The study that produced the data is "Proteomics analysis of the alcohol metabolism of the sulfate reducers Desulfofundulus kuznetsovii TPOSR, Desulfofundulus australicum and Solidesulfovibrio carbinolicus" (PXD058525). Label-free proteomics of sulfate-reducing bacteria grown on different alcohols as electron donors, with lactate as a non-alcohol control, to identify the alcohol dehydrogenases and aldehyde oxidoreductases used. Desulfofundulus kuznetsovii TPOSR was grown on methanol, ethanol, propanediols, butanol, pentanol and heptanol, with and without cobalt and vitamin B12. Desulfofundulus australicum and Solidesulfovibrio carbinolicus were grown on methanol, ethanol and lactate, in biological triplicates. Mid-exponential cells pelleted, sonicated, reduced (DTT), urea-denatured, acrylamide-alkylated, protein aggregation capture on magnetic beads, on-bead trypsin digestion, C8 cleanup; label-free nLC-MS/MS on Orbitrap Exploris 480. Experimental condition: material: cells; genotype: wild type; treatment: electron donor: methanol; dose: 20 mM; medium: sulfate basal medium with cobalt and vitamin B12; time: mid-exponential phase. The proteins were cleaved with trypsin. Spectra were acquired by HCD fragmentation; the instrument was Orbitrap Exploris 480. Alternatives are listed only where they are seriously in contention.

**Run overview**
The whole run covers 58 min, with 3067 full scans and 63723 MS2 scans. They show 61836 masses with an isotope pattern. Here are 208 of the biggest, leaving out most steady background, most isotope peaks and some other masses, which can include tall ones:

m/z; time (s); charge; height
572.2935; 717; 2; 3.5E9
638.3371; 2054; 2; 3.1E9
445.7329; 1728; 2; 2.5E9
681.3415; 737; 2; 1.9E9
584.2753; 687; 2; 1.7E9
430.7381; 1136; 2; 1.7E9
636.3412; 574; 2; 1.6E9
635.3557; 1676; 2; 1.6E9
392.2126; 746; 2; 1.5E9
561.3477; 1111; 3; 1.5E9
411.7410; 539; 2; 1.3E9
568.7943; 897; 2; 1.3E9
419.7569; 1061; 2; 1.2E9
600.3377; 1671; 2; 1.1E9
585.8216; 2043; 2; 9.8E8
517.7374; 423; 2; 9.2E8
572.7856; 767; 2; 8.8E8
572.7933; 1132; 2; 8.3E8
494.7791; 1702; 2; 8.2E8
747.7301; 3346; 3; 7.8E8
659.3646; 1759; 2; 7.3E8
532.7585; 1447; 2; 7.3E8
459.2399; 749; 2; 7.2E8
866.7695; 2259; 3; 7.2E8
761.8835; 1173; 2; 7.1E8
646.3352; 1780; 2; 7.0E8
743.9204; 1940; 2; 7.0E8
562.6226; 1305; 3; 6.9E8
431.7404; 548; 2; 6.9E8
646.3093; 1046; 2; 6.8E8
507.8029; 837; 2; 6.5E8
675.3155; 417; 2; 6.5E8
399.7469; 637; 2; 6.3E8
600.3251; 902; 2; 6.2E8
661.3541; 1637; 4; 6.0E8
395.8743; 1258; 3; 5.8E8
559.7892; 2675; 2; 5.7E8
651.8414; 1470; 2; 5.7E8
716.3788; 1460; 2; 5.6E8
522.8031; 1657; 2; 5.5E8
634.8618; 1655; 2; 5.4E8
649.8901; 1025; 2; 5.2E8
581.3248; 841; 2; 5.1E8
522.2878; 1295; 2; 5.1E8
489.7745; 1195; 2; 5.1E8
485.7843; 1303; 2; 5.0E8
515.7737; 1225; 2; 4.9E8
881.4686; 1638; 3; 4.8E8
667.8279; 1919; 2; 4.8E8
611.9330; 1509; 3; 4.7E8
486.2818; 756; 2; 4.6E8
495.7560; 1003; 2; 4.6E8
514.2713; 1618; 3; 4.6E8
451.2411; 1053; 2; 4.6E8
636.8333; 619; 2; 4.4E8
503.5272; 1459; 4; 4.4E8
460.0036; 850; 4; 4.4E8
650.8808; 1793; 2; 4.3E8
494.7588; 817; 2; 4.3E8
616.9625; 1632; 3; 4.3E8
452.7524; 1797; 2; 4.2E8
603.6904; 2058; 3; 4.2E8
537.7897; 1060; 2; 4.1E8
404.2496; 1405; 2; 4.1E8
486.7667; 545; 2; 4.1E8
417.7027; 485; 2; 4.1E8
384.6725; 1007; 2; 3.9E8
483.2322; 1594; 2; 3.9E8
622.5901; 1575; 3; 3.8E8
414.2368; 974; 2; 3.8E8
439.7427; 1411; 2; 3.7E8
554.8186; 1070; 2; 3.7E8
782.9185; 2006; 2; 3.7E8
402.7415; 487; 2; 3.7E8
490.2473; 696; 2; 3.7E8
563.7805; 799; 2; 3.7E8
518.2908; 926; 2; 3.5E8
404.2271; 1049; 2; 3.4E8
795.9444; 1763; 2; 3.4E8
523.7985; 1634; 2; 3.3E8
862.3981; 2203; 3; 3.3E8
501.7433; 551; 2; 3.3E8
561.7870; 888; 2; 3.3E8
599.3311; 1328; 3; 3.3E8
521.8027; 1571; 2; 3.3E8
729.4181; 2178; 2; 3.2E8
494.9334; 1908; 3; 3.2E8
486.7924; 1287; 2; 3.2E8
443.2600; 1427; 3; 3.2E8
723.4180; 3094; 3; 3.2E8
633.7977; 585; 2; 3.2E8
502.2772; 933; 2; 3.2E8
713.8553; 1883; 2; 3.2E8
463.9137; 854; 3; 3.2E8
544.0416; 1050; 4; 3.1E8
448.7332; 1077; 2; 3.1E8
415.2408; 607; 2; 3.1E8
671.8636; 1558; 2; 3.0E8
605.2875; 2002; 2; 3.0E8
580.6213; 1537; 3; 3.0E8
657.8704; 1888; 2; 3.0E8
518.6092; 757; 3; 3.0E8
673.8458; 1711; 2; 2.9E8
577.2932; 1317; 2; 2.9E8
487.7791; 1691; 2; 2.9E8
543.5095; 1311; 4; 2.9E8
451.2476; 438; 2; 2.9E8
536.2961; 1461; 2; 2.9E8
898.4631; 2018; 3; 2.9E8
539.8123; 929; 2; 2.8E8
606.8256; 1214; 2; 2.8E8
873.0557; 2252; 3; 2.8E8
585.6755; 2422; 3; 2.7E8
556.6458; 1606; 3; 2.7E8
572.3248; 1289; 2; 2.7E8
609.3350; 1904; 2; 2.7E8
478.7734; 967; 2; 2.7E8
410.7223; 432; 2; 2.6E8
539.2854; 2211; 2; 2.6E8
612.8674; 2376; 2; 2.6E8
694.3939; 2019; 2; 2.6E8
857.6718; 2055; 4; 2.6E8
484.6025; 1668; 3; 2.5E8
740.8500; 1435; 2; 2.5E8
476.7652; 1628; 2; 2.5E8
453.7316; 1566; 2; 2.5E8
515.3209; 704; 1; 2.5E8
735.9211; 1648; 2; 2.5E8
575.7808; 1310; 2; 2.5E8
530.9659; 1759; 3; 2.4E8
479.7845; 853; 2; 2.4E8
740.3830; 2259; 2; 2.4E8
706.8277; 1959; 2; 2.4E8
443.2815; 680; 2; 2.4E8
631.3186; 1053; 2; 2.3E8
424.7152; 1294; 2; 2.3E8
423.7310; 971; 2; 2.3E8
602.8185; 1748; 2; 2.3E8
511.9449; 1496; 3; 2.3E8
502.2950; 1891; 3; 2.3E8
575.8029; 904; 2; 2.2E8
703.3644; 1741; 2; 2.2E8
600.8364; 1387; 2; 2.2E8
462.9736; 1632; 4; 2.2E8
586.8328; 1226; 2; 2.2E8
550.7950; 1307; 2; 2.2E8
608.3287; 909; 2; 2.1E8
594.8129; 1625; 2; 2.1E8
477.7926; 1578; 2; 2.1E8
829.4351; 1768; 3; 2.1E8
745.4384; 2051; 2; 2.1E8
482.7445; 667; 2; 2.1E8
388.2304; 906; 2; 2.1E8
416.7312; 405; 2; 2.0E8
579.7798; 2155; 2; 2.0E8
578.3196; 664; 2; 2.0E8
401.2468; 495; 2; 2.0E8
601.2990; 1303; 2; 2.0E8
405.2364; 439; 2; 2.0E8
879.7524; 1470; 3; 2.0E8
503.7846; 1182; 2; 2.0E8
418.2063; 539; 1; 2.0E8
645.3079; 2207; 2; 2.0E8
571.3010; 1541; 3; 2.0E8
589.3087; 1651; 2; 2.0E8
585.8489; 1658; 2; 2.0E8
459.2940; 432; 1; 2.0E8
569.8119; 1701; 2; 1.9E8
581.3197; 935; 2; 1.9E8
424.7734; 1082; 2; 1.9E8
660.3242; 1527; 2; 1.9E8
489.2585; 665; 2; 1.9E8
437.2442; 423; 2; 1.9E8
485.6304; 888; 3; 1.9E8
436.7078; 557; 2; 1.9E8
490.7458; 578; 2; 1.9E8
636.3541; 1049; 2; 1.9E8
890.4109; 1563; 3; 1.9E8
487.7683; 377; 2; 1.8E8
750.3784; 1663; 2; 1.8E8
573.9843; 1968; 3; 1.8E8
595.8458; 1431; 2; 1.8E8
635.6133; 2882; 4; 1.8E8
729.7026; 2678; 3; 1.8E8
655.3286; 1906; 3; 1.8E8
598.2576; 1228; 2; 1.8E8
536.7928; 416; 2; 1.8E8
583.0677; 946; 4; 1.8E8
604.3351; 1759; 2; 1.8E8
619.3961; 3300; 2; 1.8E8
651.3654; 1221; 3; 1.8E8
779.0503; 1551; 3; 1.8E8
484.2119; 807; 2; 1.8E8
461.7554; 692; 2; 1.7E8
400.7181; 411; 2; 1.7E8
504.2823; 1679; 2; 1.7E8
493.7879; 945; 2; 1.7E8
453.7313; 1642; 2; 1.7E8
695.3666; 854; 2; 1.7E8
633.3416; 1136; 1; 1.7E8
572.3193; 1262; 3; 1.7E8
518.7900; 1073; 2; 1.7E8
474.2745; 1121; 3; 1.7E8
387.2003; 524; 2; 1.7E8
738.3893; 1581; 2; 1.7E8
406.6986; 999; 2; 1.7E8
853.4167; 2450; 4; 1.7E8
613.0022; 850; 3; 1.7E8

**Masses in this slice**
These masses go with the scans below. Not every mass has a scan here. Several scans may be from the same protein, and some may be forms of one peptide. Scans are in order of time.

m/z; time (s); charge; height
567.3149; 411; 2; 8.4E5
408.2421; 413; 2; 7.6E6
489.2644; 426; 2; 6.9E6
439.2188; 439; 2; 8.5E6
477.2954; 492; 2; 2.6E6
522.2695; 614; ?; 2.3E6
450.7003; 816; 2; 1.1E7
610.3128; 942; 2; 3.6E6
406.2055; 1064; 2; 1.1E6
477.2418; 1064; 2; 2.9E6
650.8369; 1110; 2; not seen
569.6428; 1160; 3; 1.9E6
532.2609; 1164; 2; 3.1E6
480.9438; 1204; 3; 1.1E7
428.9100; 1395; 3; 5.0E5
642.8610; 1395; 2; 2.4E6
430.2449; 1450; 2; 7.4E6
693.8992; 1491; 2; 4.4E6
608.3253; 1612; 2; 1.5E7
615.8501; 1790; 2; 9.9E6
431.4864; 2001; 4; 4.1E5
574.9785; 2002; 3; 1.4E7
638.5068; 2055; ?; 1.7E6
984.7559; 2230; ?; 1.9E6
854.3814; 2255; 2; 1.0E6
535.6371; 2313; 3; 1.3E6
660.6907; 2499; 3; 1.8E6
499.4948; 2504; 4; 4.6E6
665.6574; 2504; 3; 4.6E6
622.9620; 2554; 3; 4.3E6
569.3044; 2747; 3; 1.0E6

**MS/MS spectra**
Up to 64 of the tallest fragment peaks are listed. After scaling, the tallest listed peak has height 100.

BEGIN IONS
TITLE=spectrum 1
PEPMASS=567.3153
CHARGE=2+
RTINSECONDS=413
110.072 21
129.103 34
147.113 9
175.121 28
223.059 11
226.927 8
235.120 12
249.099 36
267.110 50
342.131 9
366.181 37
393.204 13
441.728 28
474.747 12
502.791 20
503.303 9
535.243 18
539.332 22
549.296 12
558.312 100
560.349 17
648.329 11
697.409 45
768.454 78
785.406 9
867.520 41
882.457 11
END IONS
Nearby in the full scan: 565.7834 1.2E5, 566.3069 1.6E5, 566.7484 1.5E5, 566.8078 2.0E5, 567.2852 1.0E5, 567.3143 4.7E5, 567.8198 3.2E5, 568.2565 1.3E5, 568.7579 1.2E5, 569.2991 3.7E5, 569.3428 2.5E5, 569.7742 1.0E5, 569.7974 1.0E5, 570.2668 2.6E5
Assignment: EHVAHSLGKR
Reliability: 99%
Ions assigned:
110.07	imm H
175.12	y1
249.10	b2-H2O
267.11	b2
366.18	b3
502.79	y9++
558.31	p-H2O++
560.35	y5
697.41	y6
768.45	y7
867.52	y8

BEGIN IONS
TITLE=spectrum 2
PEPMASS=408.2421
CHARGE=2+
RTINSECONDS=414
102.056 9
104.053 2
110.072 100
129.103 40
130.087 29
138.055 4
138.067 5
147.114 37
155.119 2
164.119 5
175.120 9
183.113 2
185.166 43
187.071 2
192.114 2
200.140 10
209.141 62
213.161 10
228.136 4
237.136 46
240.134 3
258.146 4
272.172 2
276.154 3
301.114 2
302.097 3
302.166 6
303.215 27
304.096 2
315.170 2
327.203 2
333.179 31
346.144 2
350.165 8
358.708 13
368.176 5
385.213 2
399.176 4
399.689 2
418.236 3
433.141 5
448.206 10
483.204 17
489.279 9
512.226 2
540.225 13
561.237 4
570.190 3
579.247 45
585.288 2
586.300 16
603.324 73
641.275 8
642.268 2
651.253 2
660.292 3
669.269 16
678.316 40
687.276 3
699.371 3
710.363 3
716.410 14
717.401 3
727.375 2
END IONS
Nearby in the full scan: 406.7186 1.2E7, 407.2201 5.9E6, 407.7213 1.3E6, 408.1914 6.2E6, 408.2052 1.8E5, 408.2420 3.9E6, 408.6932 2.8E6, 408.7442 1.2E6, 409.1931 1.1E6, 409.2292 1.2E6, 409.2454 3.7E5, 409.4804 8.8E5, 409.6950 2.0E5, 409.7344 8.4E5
Assignment: VINADKR
Reliability: 90%
Ions assigned:
175.12	y1
185.17	a2
213.16	b2
301.11	int. NAD
302.17	y5++
303.22	y2
315.17	int. ADK
327.20	b3
358.71	y6++
489.28	y4
586.30	y5-NH3
603.32	y5
716.41	y6

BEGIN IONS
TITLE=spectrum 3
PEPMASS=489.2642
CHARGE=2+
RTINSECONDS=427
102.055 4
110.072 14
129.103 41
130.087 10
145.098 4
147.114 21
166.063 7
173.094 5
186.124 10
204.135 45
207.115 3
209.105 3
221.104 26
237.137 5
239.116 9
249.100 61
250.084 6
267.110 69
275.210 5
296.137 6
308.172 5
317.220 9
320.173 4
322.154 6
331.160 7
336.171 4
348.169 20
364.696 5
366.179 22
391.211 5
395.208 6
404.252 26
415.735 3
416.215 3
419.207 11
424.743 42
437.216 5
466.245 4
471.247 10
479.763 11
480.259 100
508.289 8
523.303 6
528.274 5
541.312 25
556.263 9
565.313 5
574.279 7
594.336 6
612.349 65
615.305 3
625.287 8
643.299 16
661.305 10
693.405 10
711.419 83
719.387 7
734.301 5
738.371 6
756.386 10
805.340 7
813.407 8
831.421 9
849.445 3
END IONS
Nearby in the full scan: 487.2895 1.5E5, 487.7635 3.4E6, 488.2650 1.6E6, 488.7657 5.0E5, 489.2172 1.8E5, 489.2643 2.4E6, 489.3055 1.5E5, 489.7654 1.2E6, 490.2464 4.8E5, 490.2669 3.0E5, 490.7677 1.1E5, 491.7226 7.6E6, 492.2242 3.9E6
Against scan 1, this peptide measures about 156.10 Da lighter. The peaks in common include scan 1's b2 and b3. Moved by the same mass, divided by the ion's charge: that scan's y5 to 404.25 (y4 here), y6 to 541.31 (y5 here), y7 to 612.35 (y6 here), y8 to 711.42 (y7 here), y9++ to 424.74 (y8++ here).
Assignment: EHVAHSLGK
Reliability: 99%
Ions assigned:
102.06	a1
110.07	imm H
129.10	y1-H2O
130.09	y1-NH3
147.11	y1
186.12	y2-H2O
204.14	y2
209.11	int. AH
237.14	int. HV
239.12	a2
249.10	b2-H2O
267.11	b2
296.14	int. AHS
308.17	int. HVA
317.22	y3
322.15	b6-H2O++
331.16	b6++
348.17	b3-H2O
366.18	b3
395.21	int. VAHS
404.25	y4
415.74	y8-H2O++
416.22	b8++
419.21	b4-H2O
424.74	y8++
437.22	b4
480.26	p-H2O++
523.30	y5-H2O
541.31	y5
556.26	b5-H2O
574.28	b5
594.34	y6-H2O
612.35	y6
643.30	b6-H2O
661.31	b6
693.41	y7-H2O
711.42	y7
756.39	b7-H2O
813.41	b8-H2O
831.42	b8

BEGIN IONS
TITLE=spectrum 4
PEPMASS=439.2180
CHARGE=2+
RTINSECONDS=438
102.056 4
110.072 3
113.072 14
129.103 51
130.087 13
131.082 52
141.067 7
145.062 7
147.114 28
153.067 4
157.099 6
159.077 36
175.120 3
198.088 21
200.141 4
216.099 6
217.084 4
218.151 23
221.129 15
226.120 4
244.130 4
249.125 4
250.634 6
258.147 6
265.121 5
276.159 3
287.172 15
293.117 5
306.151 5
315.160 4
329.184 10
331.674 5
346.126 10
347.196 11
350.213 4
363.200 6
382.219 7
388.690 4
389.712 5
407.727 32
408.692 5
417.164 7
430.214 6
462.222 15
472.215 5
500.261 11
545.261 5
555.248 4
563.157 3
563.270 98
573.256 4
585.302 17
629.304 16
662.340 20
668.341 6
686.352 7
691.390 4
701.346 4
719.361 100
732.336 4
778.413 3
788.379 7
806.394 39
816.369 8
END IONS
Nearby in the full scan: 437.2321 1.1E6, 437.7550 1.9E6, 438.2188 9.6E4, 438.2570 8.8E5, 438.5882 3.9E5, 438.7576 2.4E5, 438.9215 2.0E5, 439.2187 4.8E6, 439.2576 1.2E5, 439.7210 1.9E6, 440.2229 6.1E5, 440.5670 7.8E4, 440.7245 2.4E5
Assignment: ASGVTDEAK
Reliability: 99%
Ions assigned:
102.06	imm E
129.10	y1-H2O
130.09	y1-NH3
131.08	a2
141.07	b2-H2O
145.06	int. SG
147.11	y1
157.10	int. GV
159.08	b2
198.09	b3-H2O
200.14	y2-H2O
216.10	b3
217.08	int. TD
218.15	y2
226.12	int. SGV-H2O
244.13	int. SGV
258.15	int. GVT
329.18	y3-H2O
331.67	y6++
346.13	int. TDE
347.20	y3
417.16	int. TDEA
430.21	p-H2O++
462.22	y4
545.26	y5-H2O
563.27	y5
662.34	y6
701.35	y7-H2O
719.36	y7
788.38	y8-H2O
806.39	y8

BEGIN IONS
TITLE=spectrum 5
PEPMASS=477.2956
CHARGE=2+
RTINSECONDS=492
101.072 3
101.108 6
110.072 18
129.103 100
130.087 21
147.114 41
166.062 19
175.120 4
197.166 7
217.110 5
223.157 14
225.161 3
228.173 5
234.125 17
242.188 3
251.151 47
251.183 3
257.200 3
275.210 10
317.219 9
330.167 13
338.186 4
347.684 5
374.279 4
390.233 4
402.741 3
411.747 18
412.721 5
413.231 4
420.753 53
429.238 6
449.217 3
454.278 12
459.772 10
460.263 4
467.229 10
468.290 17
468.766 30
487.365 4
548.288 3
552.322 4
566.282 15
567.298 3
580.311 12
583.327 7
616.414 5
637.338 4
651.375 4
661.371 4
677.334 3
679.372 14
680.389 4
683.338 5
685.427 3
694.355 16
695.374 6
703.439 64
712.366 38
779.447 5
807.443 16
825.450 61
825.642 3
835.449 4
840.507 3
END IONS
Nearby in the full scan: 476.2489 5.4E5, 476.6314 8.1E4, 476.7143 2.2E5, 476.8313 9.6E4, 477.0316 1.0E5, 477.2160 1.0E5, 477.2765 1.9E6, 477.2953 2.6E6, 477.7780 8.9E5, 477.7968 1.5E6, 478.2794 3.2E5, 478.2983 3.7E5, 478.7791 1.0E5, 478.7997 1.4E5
Assignment: LHSELVKK
Reliability: 99%
Ions assigned:
101.11	imm K
110.07	imm H
129.10	y1-H2O
130.09	y1-NH3
147.11	y1
223.16	a2
228.17	int. VK
251.15	b2
257.20	y2-H2O
275.21	y2
330.17	int. SEL
338.19	b3
374.28	y3
411.75	y7-H2O++
420.75	y7++
429.24	int. SELV
449.22	b4-H2O
467.23	b4
468.29	p-H2O++
487.37	y4
552.32	a5
580.31	b5
616.41	y5
661.37	b6-H2O
679.37	b6
685.43	y6-H2O
703.44	y6
840.51	y7

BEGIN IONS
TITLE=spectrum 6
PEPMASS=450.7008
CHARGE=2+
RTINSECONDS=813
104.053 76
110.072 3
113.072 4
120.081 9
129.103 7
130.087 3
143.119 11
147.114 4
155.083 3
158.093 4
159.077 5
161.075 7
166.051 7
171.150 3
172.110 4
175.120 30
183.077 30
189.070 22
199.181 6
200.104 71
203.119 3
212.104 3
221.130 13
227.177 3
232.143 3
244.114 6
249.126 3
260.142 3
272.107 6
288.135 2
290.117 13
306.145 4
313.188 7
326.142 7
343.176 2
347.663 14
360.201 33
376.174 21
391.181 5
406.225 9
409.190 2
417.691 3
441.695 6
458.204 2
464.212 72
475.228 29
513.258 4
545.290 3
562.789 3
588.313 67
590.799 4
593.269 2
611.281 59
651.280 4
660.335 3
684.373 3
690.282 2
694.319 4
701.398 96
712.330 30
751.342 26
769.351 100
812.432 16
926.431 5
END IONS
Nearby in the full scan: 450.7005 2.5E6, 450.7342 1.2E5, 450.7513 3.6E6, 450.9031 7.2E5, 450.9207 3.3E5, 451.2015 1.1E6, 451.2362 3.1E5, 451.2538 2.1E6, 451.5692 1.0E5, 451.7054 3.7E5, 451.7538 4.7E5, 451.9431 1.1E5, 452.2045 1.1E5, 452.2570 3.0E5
Assignment: MGTFSSDR
Reliability: 99%
Ions assigned:
104.05	imm M
120.08	imm F
158.09	y1-NH3
159.08	int. GT
161.08	a2
175.12	y1
189.07	b2
221.13	int. TF-CO
249.13	int. TF
272.11	b3-H2O
290.12	b3
306.15	y5++
347.66	y6-H2O++
376.17	y7-H2O++
441.70	p-H2O++
464.21	y4
593.27	y5-H2O
611.28	y5
694.32	y6-H2O
712.33	y6
751.34	y7-H2O
769.35	y7

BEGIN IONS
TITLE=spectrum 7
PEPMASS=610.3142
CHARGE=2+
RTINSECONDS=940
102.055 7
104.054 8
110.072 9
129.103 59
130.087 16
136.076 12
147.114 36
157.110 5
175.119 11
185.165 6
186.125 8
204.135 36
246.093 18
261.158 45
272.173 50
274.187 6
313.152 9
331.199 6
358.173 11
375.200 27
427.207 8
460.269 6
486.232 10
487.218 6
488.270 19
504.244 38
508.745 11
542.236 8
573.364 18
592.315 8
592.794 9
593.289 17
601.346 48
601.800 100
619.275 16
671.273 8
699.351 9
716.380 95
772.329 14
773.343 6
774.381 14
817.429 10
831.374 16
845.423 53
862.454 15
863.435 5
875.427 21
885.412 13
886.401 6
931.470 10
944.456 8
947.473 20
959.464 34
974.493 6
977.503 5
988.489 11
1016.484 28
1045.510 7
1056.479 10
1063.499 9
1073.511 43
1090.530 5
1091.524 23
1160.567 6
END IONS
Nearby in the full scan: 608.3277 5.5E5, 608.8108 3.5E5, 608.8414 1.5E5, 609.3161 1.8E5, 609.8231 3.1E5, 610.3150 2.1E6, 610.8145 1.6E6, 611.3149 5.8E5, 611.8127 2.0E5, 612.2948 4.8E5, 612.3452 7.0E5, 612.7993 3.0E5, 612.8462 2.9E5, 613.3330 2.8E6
Assignment: RMSLIDENGGK
Reliability: 99%
Ions assigned:
102.06	imm E
104.05	imm M
129.10	y1-H2O
130.09	y1-NH3
147.11	y1
186.13	y2-H2O
204.14	y2
261.16	y3
358.17	y4-NH3
375.20	y4
460.27	a4
486.23	y5-H2O
487.22	y5-NH3
488.27	b4
504.24	y5
508.75	b9++
601.35	b5
601.80	p-NH3++
619.28	y6
699.35	b6-NH3
716.38	b6
817.43	a7
845.42	b7
931.47	a8
959.46	b8
988.49	a9
1016.48	b9
1045.51	y10-H2O
1056.48	b10-NH3
1063.50	y10
1073.51	b10

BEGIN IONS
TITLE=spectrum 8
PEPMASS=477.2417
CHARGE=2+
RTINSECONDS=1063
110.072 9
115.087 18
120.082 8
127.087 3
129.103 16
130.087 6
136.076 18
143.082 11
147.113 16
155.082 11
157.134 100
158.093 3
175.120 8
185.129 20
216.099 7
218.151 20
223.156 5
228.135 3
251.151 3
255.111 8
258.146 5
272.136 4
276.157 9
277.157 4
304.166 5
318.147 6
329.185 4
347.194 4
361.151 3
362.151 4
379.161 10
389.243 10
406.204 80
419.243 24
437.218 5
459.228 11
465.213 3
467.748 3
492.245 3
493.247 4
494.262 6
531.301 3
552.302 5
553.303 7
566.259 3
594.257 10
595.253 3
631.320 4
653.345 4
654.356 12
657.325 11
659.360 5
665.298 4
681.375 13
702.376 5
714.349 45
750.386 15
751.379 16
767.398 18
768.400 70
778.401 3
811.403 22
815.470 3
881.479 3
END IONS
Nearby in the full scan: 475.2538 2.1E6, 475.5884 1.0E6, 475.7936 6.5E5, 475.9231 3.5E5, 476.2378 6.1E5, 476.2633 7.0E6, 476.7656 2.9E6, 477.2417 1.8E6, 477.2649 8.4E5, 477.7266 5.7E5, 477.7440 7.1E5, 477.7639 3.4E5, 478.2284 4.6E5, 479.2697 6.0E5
Assignment: AAPGYFEAK
Reliability: 99%
Ions assigned:
115.09	a2
120.08	imm F
129.10	y1-H2O
130.09	y1-NH3
136.08	imm Y
143.08	b2
147.11	y1
218.15	y2
318.15	int. PGY
329.19	y3-H2O
347.19	y3
406.20	y7++
465.21	int. PGYF
494.26	y4
594.26	int. PGYFE
657.33	y5
665.30	int. PGYFEA
714.35	y6
811.40	y7

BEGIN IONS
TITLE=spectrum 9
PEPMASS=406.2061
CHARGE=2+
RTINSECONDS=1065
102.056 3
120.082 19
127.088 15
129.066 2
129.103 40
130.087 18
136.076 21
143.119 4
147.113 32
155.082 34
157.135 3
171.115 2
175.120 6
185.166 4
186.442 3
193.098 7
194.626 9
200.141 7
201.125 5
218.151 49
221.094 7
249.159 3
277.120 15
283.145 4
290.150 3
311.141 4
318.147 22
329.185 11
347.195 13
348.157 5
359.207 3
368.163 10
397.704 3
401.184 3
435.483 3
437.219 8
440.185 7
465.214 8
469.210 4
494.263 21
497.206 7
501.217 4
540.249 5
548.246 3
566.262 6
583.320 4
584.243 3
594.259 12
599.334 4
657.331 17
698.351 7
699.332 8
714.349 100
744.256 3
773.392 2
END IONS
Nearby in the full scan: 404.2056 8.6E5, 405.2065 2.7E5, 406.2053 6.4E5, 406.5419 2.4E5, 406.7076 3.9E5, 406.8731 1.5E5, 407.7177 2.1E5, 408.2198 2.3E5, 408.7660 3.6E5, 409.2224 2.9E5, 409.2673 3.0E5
Against scan 8, this peptide measures about 142.07 Da lighter. The two peak together, so the shorter may have broken off the longer in the ion source. Shared peaks include scan 8's y1, y2, y3, y4, y5 and y6.
Assignment: PGYFEAK
Reliability: 99%
Ions assigned:
102.06	imm E
120.08	imm F
127.09	a2
129.10	y1-H2O
130.09	y1-NH3
136.08	imm Y
147.11	y1
155.08	b2
193.10	int. GY-CO
200.14	y2-H2O
201.13	y2-NH3
218.15	y2
221.09	int. GY
277.12	int. FE
283.15	int. YF-CO
290.15	a3
311.14	int. YF
318.15	b3
329.19	y3-H2O
347.20	y3
348.16	int. FEA
368.16	int. GYF
437.22	a4
440.19	int. YFE
465.21	b4
494.26	y4
497.21	int. GYFE
566.26	a5
594.26	b5
657.33	y5
714.35	y6

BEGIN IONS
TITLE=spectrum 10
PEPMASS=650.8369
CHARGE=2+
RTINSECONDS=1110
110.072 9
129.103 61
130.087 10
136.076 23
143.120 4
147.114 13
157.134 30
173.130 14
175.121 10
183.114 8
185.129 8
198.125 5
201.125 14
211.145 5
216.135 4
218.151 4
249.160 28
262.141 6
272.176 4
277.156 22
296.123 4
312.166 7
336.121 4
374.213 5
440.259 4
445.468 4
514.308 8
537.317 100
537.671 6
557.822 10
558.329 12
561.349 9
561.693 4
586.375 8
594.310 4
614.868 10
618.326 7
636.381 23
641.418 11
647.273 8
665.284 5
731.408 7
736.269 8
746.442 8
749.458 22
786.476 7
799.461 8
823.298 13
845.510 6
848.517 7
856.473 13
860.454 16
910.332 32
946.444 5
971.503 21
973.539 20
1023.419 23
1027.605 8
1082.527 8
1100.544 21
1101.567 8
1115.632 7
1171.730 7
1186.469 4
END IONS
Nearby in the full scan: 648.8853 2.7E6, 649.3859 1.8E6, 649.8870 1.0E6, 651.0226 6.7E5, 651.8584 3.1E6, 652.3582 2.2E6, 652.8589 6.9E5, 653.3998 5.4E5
Assignment: VTEDGYVPPAPR
Reliability: 99%
Ions assigned:
136.08	imm Y
173.13	a2
175.12	y1
183.11	b2-H2O
201.13	b2
272.18	y2
336.12	int. DGY
440.26	y4
537.32	y5
636.38	y6
647.27	b6-H2O
665.28	b6
799.46	y7
856.47	y8
971.50	y9
1082.53	y10-H2O
1100.54	y10

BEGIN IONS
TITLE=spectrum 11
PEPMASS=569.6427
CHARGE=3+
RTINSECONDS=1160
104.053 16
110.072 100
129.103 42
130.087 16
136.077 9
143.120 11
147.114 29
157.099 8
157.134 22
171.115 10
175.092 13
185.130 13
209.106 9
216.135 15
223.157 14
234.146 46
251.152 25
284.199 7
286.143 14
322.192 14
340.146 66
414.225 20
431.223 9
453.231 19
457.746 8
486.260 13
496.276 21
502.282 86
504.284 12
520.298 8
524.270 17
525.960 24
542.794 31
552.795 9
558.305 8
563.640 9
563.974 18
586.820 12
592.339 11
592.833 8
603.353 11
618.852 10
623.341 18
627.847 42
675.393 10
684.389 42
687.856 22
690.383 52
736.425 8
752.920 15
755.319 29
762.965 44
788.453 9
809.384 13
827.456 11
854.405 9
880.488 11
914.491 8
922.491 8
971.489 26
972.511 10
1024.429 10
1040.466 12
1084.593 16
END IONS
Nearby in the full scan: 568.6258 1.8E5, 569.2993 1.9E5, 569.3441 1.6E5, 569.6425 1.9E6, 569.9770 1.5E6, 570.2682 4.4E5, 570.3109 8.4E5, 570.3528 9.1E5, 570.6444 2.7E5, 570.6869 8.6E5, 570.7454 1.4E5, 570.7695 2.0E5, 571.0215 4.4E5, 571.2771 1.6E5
Assignment: MAHLAVLGSHSVNGVSK
Reliability: 99%
Ions assigned:
104.05	imm M
110.07	imm H
129.10	y1-H2O
130.09	y1-NH3
143.12	int. AV-CO
147.11	y1
157.10	int. GV
157.13	int. LA-CO
171.12	int. AV
175.09	a2
185.13	int. LA
209.11	int. AH
216.14	y2-H2O
223.16	int. HL-CO
234.15	y2
251.15	int. HL
284.20	int. LAV
322.19	int. AHL
340.15	b3
414.23	y8++
453.23	b4
457.75	y9++
486.26	y10++
496.28	a5
502.28	y15+++
504.28	y5
524.27	b5
525.96	y16+++
542.79	y11++
552.80	b11++
563.64	p-H2O+++
563.97	p-NH3+++
592.34	y12++
603.35	y6
618.85	y13-H2O++
623.34	b6
627.85	y13++
675.39	y14-H2O++
684.39	y14++
687.86	b14++
690.38	y7
736.43	b7
752.92	y15++
827.46	y8
880.49	b9
971.49	y10
1084.59	y11

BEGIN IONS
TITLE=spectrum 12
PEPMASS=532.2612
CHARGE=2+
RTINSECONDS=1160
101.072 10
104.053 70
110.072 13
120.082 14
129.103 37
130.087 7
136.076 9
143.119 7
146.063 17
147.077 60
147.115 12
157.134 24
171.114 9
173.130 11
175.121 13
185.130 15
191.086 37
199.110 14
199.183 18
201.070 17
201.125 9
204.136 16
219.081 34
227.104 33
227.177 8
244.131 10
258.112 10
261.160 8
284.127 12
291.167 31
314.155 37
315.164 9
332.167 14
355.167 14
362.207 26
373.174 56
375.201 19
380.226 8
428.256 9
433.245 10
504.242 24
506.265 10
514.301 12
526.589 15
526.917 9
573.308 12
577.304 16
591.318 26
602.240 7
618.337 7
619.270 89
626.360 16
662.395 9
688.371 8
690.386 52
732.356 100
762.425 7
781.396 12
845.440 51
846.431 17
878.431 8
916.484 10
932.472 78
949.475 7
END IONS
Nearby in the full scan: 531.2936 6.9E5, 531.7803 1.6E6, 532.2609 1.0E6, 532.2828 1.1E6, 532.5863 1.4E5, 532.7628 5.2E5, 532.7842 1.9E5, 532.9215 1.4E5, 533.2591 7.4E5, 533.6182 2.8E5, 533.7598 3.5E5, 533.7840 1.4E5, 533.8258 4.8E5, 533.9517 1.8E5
Compared with scan 7, the neutral mass is about 156.11 Da lighter. The peaks in common include that scan's y1, y2, y3, y4, y5 and y6. Moved by the same mass: that scan's b4 to 332.17 (b3 here).
Assignment: MSLIDENGGK
Reliability: 99%
Ions assigned:
104.05	imm M
129.10	y1-H2O
130.09	y1-NH3
147.12	y1
173.13	int. SL-CO
191.09	a2
199.18	int. LI-CO
201.07	b2-H2O
201.13	int. SL
204.14	y2
219.08	b2
227.18	int. LI
244.13	y3-NH3
261.16	y3
314.16	b3-H2O
332.17	b3
375.20	y4
504.24	y5
602.24	y6-NH3
619.27	y6
732.36	y7
845.44	y8
932.47	y9
Another precursor seems to contribute: LADKYVPEGA, 2+, precursor 531.78. Ions: y2 147.08, b2 185.13, y4 373.17, b5 591.32, b6 690.39, y8 878.43, b8 916.48

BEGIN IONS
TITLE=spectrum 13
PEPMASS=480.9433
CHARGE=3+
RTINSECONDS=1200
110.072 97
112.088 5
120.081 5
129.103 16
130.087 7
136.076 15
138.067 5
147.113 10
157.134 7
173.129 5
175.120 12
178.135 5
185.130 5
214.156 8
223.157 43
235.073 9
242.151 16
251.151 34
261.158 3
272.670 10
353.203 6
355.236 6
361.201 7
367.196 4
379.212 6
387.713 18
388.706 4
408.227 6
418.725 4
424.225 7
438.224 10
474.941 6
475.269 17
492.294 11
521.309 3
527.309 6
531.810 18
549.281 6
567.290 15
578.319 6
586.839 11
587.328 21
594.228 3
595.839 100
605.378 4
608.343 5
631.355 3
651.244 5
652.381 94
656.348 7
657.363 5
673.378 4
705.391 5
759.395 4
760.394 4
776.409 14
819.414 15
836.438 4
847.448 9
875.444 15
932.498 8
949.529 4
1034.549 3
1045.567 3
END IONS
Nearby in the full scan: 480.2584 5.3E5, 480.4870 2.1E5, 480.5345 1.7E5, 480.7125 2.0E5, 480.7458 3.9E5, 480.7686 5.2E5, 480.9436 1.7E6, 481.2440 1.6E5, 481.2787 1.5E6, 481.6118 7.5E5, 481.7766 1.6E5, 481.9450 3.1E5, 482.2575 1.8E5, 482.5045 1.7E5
Assignment: HLQIIYEVNRR
Reliability: 99%
Ions assigned:
110.07	imm H
112.09	imm R-NH3
136.08	imm Y
175.12	y1
214.16	int. LQ-CO
223.16	a2
242.15	int. LQ
251.15	b2
272.67	y4++
355.24	int. LQI
361.20	b3-H2O
379.21	b3
418.73	y6++
474.94	p-H2O+++
475.27	y7++
492.29	b4
527.31	y4-NH3
531.81	y8++
586.84	y9-H2O++
587.33	y9-NH3++
595.84	y9++
605.38	b5
652.38	y10++
656.35	y5-NH3
673.38	y5
819.41	y6-NH3
836.44	y6
932.50	y7-NH3
949.53	y7

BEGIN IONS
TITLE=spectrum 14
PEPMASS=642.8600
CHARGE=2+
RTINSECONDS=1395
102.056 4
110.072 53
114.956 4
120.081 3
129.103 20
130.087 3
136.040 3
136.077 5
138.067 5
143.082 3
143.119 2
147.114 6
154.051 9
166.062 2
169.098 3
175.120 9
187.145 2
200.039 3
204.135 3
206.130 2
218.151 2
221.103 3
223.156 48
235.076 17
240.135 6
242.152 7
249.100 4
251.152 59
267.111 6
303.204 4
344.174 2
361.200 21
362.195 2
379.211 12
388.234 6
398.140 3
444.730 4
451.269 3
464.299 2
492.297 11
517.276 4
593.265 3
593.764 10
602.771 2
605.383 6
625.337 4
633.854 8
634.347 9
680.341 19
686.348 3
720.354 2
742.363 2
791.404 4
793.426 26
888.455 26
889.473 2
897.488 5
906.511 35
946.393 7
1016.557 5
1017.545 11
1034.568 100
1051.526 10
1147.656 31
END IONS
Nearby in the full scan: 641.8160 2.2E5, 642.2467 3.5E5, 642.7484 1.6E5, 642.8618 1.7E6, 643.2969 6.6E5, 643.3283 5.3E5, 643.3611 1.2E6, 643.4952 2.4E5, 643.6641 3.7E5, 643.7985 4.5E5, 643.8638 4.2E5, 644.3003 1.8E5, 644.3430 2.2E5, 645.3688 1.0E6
Compared with scan 13, the neutral mass is about 156.10 Da lighter. Recurring here: that scan's b2, b3, b4, b5 and y1. Moved by the same mass: scan 13's y5 to 517.28 (y4 here), y6 to 680.34 (y5 here), y7 to 793.43 (y6 here).
Assignment: HLQIIYEVNR
Reliability: 99%
Ions assigned:
102.06	imm E
110.07	imm H
136.08	imm Y
175.12	y1
223.16	a2
242.15	int. LQ
251.15	b2
361.20	b3-H2O
379.21	b3
388.23	y3
464.30	a4
492.30	b4
517.28	y4
605.38	b5
633.85	p-H2O++
634.35	p-NH3++
680.34	y5
793.43	y6
897.49	b7
906.51	y7
1016.56	y8-H2O
1017.55	y8-NH3
1034.57	y8
1147.66	y9
Another precursor seems to contribute: SM[+15.9949]YPAMIEEAK, 2+, precursor 643.30. Ions: y1 147.11, y2 218.15, b2 235.08, b3 398.14, y7 791.40, y8 888.46, y9 1051.53

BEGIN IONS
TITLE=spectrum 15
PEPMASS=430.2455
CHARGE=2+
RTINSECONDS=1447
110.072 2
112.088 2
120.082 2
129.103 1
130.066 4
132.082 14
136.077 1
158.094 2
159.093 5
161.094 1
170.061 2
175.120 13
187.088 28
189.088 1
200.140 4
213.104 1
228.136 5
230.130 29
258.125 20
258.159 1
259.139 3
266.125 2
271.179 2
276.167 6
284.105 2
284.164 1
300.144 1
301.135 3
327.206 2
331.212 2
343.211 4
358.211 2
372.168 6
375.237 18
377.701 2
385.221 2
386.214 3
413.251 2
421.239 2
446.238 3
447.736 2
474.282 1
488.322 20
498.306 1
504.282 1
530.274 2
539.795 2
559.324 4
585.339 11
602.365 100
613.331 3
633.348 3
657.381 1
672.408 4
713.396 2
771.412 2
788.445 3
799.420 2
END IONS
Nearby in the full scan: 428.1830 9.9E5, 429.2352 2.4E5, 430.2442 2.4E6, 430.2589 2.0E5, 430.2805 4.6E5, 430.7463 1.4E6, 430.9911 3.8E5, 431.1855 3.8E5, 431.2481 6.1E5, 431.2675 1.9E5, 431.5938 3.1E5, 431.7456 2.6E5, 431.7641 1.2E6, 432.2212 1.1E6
Assignment: AWNIVTR
Reliability: 99%
Ions assigned:
112.09	imm R-NH3
158.09	y1-NH3
159.09	imm W
175.12	y1
200.14	int. NI-CO
228.14	int. NI
230.13	a2
258.13	b2
258.16	y2-H2O
259.14	y2-NH3
276.17	y2
327.21	int. NIV
358.21	y3-NH3
372.17	b3
375.24	y3
386.21	y6-NH3++
421.24	p-H2O++
488.32	y4
585.34	y5-NH3
602.37	y5
771.41	y6-NH3
788.45	y6

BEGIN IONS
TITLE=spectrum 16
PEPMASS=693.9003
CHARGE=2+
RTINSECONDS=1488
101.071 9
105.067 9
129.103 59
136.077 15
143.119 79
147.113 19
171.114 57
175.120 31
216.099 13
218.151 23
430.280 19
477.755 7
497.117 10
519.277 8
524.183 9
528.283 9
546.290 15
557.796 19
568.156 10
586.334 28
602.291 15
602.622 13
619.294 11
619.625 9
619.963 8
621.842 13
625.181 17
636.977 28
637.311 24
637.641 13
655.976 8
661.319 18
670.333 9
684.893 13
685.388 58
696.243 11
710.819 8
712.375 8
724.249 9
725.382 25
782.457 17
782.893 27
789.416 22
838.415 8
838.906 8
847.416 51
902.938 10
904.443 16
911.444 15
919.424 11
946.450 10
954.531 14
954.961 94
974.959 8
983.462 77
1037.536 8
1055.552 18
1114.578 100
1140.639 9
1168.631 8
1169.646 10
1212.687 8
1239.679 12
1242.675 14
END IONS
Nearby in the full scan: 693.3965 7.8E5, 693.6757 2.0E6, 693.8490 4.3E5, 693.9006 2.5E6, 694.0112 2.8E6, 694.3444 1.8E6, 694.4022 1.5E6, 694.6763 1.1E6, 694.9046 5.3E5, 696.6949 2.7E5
Assignment: RDQAVIVPLYGR
Reliability: 50%
Other possibilities: AGADRVAALETLAK isolated at M+1 (25%)
The evidence is split between these peptides.
Ions assigned for the leading candidate:
101.07	imm Q
136.08	imm Y
175.12	y1
684.89	p-H2O++
685.39	p-NH3++
782.46	b7
1212.69	b11

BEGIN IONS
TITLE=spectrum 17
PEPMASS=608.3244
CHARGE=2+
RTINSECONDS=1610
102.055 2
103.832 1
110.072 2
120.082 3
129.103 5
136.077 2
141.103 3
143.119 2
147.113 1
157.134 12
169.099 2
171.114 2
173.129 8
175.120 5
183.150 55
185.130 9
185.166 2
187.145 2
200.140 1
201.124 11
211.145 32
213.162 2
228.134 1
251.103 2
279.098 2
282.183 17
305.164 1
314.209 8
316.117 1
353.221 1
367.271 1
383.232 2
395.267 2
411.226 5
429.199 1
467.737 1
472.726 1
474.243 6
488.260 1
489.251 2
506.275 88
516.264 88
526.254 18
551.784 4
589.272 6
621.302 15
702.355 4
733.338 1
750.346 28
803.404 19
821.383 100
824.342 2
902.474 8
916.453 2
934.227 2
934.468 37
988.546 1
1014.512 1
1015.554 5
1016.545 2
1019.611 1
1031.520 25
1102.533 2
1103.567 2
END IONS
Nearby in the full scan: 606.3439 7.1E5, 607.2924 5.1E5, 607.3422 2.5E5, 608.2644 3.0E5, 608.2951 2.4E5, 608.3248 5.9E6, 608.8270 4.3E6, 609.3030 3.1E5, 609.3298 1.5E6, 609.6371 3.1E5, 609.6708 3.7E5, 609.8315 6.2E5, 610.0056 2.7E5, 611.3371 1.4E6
Assignment: LAPLAEDPSFR
Reliability: 99%
Ions assigned:
102.06	imm E
120.08	imm F
141.10	int. AP-CO
157.13	a2
169.10	int. AP
175.12	y1
183.15	int. PL-CO
185.13	b2
211.15	int. PL
282.18	b3
305.16	y2-NH3
316.12	int. AED
353.22	int. APLA
367.27	a4
395.27	b4
411.23	int. PLAE
429.20	int. LAED
467.74	y8++
488.26	y4-H2O
489.25	y4-NH3
506.28	y4
516.26	y9++
526.25	int. PLAED
551.78	y10++
621.30	y5
750.35	y6
821.38	y7
916.45	y8-H2O
934.47	y8
1031.52	y9

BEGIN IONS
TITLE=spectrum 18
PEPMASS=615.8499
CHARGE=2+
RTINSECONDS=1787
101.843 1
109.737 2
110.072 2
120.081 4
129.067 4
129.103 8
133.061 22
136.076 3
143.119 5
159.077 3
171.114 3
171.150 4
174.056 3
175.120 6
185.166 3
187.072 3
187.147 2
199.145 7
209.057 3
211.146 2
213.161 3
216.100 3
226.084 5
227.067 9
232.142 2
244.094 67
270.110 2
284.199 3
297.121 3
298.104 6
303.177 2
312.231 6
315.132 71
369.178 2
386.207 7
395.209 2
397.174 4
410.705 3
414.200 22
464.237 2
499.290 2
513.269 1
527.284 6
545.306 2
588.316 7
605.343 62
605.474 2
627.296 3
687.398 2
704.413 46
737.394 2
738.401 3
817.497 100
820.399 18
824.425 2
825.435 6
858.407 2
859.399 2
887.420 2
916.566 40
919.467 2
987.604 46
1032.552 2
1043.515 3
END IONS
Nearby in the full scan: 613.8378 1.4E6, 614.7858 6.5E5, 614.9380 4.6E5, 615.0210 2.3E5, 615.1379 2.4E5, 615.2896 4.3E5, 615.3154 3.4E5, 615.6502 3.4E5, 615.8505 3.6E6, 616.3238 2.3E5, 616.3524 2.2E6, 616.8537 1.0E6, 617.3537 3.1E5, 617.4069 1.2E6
Assignment: DQAVIVPLYGR
Reliability: 99%
Ions assigned:
136.08	imm Y
143.12	int. AV-CO
171.11	int. AV
175.12	y1
185.17	int. VI-CO
211.15	int. PL
213.16	int. VI
216.10	a2
226.08	b2-H2O
227.07	b2-NH3
232.14	y2
244.09	b2
284.20	int. AVI
297.12	b3-H2O
298.10	b3-NH3
303.18	y5++
312.23	int. VIV
315.13	b3
386.21	a4
395.21	y3
397.17	b4-NH3
414.20	b4
499.29	a5
527.28	b5
588.32	y5-NH3
605.34	y5
704.41	y6
817.50	y7
916.57	y8
987.60	y9

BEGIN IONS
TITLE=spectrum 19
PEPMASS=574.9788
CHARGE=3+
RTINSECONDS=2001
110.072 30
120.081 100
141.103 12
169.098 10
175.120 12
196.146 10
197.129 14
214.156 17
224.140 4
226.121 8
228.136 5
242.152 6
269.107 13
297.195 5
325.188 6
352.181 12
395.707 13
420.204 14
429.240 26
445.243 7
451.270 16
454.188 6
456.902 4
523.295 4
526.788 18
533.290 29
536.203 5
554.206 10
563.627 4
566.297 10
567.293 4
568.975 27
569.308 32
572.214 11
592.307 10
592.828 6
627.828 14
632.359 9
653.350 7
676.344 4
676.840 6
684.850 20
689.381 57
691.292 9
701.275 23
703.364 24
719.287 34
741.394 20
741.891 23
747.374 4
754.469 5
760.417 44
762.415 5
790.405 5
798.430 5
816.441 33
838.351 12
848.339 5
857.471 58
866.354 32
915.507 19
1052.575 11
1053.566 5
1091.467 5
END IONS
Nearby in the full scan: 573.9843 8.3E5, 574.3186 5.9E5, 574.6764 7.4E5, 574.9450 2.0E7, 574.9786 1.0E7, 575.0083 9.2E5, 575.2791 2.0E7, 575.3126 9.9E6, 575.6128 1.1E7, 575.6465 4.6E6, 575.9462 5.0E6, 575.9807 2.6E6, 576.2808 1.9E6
Assignment: QLLNAMHVIHDYLR
Reliability: 99%
Ions assigned:
110.07	imm H
175.12	y1
214.16	a2
224.14	b2-H2O
242.15	b2
352.18	y5++
395.71	b7-H2O++
445.24	b8-H2O++
451.27	y3
454.19	int. NAMH
456.90	y11+++
523.30	b5-NH3
526.79	y8++
566.30	y4
568.98	p-H2O+++
569.31	p-NH3+++
592.31	y9++
627.83	y10++
653.35	b6-H2O
676.34	y11-NH3++
676.84	y11-NH3++ M+1
684.85	y11++
703.36	y5
741.39	y12++
741.89	y12++ M+1
790.41	b7-H2O
798.43	y6-H2O
816.44	y6
915.51	y7
1052.58	y8
Another precursor seems to contribute: HMESSFFPAGVIMNR, 3+, precursor 574.94. Ions: b2 269.11, y3 420.20, y4 533.29, b5 572.21, y5 632.36, y6 689.38, b6 719.29, y7 760.42, y8 857.47, b7 866.35, b10 1091.47

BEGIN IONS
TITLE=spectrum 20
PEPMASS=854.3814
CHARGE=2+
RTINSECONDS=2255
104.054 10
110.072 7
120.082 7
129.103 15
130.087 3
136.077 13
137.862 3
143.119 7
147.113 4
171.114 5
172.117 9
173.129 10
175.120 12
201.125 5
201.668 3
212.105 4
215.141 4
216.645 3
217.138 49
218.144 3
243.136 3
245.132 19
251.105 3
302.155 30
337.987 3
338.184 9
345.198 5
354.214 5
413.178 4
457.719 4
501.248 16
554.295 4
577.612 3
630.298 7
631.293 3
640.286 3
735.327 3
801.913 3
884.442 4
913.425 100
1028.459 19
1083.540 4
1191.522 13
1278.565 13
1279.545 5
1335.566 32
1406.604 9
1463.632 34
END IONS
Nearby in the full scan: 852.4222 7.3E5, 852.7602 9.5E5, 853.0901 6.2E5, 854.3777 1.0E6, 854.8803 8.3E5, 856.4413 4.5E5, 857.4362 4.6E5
Assignment: MLGAGSYDPWEYYR
Reliability: 99%
Ions assigned:
104.05	imm M
136.08	imm Y
143.12	int. LG-CO
171.11	int. LG
175.12	y1
217.14	a2
245.13	b2
251.11	int. SY
302.16	b3
338.18	y2
501.25	y3
630.30	y4
913.43	y6
1028.46	y7
1191.52	y8
1278.57	y9
1335.57	y10
1406.60	y11
1463.63	y12

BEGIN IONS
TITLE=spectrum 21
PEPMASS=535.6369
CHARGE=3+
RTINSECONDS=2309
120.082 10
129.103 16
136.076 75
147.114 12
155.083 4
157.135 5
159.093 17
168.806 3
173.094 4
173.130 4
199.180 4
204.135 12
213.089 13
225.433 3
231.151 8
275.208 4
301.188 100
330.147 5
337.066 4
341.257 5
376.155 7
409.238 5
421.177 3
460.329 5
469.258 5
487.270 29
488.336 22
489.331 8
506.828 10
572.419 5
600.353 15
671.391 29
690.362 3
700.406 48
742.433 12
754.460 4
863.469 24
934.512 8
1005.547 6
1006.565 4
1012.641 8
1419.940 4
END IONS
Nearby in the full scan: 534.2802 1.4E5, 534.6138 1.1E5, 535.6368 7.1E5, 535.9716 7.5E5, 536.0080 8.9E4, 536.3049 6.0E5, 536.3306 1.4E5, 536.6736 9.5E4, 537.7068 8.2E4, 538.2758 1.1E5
Assignment: KVLFPDYAALWPGK
Reliability: 99%
Ions assigned:
120.08	imm F
129.10	y1-H2O
136.08	imm Y
147.11	y1
155.08	int. PG
159.09	imm W
204.14	y2
213.09	int. PD
301.19	y3
341.26	b3
376.16	int. PDY
421.18	int. DYAA
469.26	y4-H2O
487.27	y4
600.35	y5
671.39	y6
700.41	b6
742.43	y7
863.47	b7
934.51	b8
1005.55	b9

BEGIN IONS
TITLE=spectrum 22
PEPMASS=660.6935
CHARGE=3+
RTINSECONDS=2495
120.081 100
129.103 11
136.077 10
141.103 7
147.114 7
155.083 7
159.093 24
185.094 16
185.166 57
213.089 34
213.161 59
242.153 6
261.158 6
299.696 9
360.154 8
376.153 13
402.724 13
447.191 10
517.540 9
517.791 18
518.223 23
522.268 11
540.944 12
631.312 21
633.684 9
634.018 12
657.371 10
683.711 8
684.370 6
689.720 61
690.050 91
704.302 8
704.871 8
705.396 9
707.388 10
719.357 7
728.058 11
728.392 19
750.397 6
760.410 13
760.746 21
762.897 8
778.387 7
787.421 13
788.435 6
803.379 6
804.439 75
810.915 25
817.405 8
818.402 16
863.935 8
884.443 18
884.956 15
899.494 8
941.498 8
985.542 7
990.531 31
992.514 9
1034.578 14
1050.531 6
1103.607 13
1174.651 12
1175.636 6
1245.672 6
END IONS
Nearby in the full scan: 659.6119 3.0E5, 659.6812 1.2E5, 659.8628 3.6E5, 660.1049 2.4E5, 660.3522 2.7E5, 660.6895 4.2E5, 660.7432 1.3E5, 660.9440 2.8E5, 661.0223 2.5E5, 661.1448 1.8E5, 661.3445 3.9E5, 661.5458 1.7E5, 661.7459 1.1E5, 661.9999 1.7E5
Assignment: VLFPDYAALWPGKFNNK
Reliability: 90%
Ions assigned:
120.08	imm F
129.10	y1-H2O
136.08	imm Y
147.11	y1
155.08	int. PG
159.09	imm W
185.09	int. PD-CO
185.17	a2
213.09	int. PD
213.16	b2
261.16	y2
360.15	int. FPD
376.15	int. PDY
402.72	y7++
447.19	int. PDYA
518.22	int. PDYAA
522.27	y4
540.94	y14+++
631.31	int. PDYAAL
704.87	y12++
707.39	y6
787.42	y7-NH3
804.44	y7
810.92	y14++
884.44	y15++
990.53	b9
1103.61	y9
1174.65	y10
1245.67	y11

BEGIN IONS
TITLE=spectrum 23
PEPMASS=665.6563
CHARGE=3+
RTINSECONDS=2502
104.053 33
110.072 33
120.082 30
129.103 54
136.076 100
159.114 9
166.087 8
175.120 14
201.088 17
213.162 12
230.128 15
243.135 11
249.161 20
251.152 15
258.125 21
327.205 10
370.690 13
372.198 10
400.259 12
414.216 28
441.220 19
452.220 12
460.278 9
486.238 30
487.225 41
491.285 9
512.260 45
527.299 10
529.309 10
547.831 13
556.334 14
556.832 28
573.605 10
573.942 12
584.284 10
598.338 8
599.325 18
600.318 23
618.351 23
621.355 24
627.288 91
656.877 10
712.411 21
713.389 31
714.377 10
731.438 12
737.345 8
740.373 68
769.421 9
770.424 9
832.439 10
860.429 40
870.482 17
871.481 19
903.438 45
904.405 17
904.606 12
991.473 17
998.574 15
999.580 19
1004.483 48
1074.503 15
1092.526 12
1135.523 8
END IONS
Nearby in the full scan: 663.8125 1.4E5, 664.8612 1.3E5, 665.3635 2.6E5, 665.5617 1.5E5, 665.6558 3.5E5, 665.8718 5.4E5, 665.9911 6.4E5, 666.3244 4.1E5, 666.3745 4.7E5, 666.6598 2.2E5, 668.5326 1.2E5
Assignment: YLHLADFMTYLDAHER
Reliability: 99%
Ions assigned:
104.05	imm M
110.07	imm H
120.08	imm F
136.08	imm Y
175.12	y1
249.16	a2
251.15	int. LH
370.69	y6++
414.22	b3
441.22	y3
452.22	y7++
512.26	y4
527.30	b4
573.61	y14+++
573.94	y14+++ M+1
598.34	b5
627.29	y5
740.37	y6
832.44	a7
860.43	b7
903.44	y7
991.47	b8
1004.48	y8
1074.50	b9-H2O
1092.53	b9
1135.52	y9

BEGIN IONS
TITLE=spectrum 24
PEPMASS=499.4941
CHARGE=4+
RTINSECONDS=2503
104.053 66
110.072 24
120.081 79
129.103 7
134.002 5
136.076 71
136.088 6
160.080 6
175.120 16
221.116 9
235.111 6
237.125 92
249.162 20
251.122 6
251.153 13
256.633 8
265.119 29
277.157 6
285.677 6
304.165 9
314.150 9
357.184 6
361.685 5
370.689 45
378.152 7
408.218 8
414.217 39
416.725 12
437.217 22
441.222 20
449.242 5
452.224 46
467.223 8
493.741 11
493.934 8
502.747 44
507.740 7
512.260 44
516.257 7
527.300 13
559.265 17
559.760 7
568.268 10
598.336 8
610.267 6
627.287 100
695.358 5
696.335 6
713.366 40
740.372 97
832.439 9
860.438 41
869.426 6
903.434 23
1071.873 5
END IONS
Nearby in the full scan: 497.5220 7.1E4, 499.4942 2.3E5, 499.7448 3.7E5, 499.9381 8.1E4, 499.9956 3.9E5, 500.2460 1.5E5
Same neutral mass as scan 23, in a different charge state and at about the same time. The peaks in common include scan 23's y1, y3, y4, y5, y6, y6++, y7 and y7++.
Assignment: YLHLADFMTYLDAHER
Reliability: 99%
Ions assigned:
104.05	imm M
110.07	imm H
120.08	imm F
136.08	imm Y
175.12	y1
221.12	y3++
237.13	int. TY-CO
249.16	a2
251.15	int. LH
256.63	y4++
265.12	int. TY
277.16	b2
304.17	y2
314.15	y5++
357.18	b6++
361.69	y6-H2O++
370.69	y6++
414.22	b3
437.22	int. HLAD
441.22	y3
452.22	y7++
493.74	y8-H2O++
502.75	y8++
512.26	y4
527.30	b4
559.27	y9-H2O++
559.76	y9-NH3++
568.27	y9++
598.34	b5
610.27	y5-NH3
627.29	y5
695.36	b6-H2O
713.37	b6
740.37	y6
832.44	a7
860.44	b7
903.43	y7

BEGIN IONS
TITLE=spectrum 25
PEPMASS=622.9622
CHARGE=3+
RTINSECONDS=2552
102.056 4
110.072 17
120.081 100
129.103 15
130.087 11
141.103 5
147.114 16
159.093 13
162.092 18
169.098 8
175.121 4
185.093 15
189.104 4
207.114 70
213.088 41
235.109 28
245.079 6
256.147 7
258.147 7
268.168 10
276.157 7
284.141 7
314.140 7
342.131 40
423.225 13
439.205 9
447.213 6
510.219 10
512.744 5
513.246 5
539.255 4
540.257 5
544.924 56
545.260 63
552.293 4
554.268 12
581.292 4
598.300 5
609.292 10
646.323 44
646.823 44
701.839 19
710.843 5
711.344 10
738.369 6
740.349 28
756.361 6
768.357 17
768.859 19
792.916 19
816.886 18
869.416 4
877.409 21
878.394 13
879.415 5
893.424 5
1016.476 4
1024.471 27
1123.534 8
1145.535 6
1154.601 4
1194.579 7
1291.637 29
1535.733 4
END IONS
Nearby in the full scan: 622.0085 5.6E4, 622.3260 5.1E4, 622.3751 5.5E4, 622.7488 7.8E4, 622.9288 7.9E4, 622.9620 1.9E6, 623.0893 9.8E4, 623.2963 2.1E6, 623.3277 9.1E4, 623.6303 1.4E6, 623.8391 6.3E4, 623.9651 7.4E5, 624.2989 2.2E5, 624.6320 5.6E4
Assignment: FSPDEPAVFHWMFEK
Reliability: 99%
Ions assigned:
102.06	imm E
110.07	imm H
120.08	imm F
129.10	y1-H2O
130.09	y1-NH3
141.10	int. PA-CO
147.11	y1
159.09	imm W
169.10	int. PA
185.09	int. SP
207.11	a2
213.09	int. PD
235.11	b2
245.08	int. DE
258.15	y2-H2O
268.17	int. PAV
276.16	y2
342.13	int. PDE
423.23	y3
439.21	y6++
510.22	int. PDEPA
512.74	y7++
513.25	y7++ M+1
544.92	y13+++
545.26	y13+++ M+1
552.29	int. PAVFH
554.27	y4
609.29	int. PDEPAV
646.32	y10++
646.82	y10++ M+1
701.84	y11-H2O++
710.84	y11++
740.35	y5
768.36	y12++
768.86	y12++ M+1
816.89	y13++
877.41	y6
1024.47	y7
1194.58	y9
1291.64	y10

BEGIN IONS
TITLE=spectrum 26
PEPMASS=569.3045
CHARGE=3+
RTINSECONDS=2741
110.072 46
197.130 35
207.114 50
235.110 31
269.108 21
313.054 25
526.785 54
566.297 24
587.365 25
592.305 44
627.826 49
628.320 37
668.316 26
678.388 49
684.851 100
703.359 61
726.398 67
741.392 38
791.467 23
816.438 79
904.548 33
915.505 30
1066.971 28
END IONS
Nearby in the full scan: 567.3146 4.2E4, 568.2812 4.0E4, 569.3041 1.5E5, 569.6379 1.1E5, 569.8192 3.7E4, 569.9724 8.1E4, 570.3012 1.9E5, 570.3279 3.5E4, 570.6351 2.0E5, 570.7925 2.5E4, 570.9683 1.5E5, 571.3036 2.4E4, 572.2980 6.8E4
Compared with scan 19, the neutral mass is about 17.02 Da lighter. The peaks in common include that scan's y5, y6, y7, y8++, y9++, y10++, y11++ and y12++.
Assignment: [-17.0265]-QLLNAMHVIHDYLR
Reliability: 99%
Ions assigned:
110.07	imm H
197.13	a2
207.11	b2-H2O
269.11	int. MH
526.79	y8++
566.30	y4
592.31	y9++
627.83	y10++
628.32	b11++
684.85	y11++
703.36	y5
741.39	y12++
816.44	y6
915.51	y7

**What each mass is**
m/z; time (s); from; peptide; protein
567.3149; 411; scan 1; EHVAHSLGKR; Alpha-1,4 glucan phosphorylase (A0A4P6HP61)
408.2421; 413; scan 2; VINADKR; Alpha-1,4 glucan phosphorylase (A0A4P6HP61)
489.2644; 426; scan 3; EHVAHSLGK; Alpha-1,4 glucan phosphorylase (A0A4P6HP61)
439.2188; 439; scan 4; ASGVTDEAK; Alpha-1,4 glucan phosphorylase (A0A4P6HP61)
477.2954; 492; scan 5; LHSELVKK; Alpha-1,4 glucan phosphorylase (A0A4P6HP61)
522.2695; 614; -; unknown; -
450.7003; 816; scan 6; MGTFSSDR; Alpha-1,4 glucan phosphorylase (A0A4P6HP61)
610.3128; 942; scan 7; RMSLIDENGGK; Alpha-1,4 glucan phosphorylase (A0A4P6HP61)
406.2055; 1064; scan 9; PGYFEAK; Alpha-1,4 glucan phosphorylase (A0A4P6HP61)
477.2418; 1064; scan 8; AAPGYFEAK; Alpha-1,4 glucan phosphorylase (A0A4P6HP61)
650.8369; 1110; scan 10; VTEDGYVPPAPR; Alpha-1,4 glucan phosphorylase (A0A4P6HP61)
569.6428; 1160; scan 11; MAHLAVLGSHSVNGVSK; Alpha-1,4 glucan phosphorylase (A0A4P6HP61)
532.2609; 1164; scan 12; MSLIDENGGK; Alpha-1,4 glucan phosphorylase (A0A4P6HP61)
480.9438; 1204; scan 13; HLQIIYEVNRR; Alpha-1,4 glucan phosphorylase (A0A4P6HP61)
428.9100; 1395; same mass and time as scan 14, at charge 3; HLQIIYEVNR; Alpha-1,4 glucan phosphorylase (A0A4P6HP61)
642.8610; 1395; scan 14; HLQIIYEVNR; Alpha-1,4 glucan phosphorylase (A0A4P6HP61)
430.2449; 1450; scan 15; AWNIVTR; Alpha-1,4 glucan phosphorylase (A0A4P6HP61)
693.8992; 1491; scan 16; RDQAVIVPLYGR (only a guess); Alpha-1,4 glucan phosphorylase (A0A4P6HP61), if the peptide is right
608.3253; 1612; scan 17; LAPLAEDPSFR; Alpha-1,4 glucan phosphorylase (A0A4P6HP61)
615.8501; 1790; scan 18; DQAVIVPLYGR; Alpha-1,4 glucan phosphorylase (A0A4P6HP61)
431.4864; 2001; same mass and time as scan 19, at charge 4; QLLNAMHVIHDYLR; Alpha-1,4 glucan phosphorylase (A0A4P6HP61)
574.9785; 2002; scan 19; QLLNAMHVIHDYLR; Alpha-1,4 glucan phosphorylase (A0A4P6HP61)
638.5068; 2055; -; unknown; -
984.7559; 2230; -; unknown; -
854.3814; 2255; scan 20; MLGAGSYDPWEYYR; Alpha-1,4 glucan phosphorylase (A0A4P6HP61)
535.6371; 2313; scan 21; KVLFPDYAALWPGK; Alpha-1,4 glucan phosphorylase (A0A4P6HP61)
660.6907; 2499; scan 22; VLFPDYAALWPGKFNNK; Alpha-1,4 glucan phosphorylase (A0A4P6HP61)
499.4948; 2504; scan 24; YLHLADFMTYLDAHER; Alpha-1,4 glucan phosphorylase (A0A4P6HP61)
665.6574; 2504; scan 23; YLHLADFMTYLDAHER; Alpha-1,4 glucan phosphorylase (A0A4P6HP61)
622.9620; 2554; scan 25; FSPDEPAVFHWMFEK; Alpha-1,4 glucan phosphorylase (A0A4P6HP61)
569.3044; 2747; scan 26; [-17.0265]-QLLNAMHVIHDYLR; Alpha-1,4 glucan phosphorylase (A0A4P6HP61)

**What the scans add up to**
- Scans 1, 2, 3, 4, 5, 6, 7, 8, 9, 10, 11, 12, 13, 14, 15, 17, 18, 19, 20, 21, 22, 23, 24, 25 and 26: 23 peptides of Alpha-1,4 glucan phosphorylase (C3Y92_18205, A0A4P6HP61, Solidesulfovibrio carbinolicus). These scans cover residues 22-31, 184-194, 350-356, 385-395, 402-410, 413-423, 427-468, 507-517, 562-587, 595-603, 615-621, 707-720, 737-751, 759-774 and 796-803 of its 827 residues. Scan 16 may belong here too.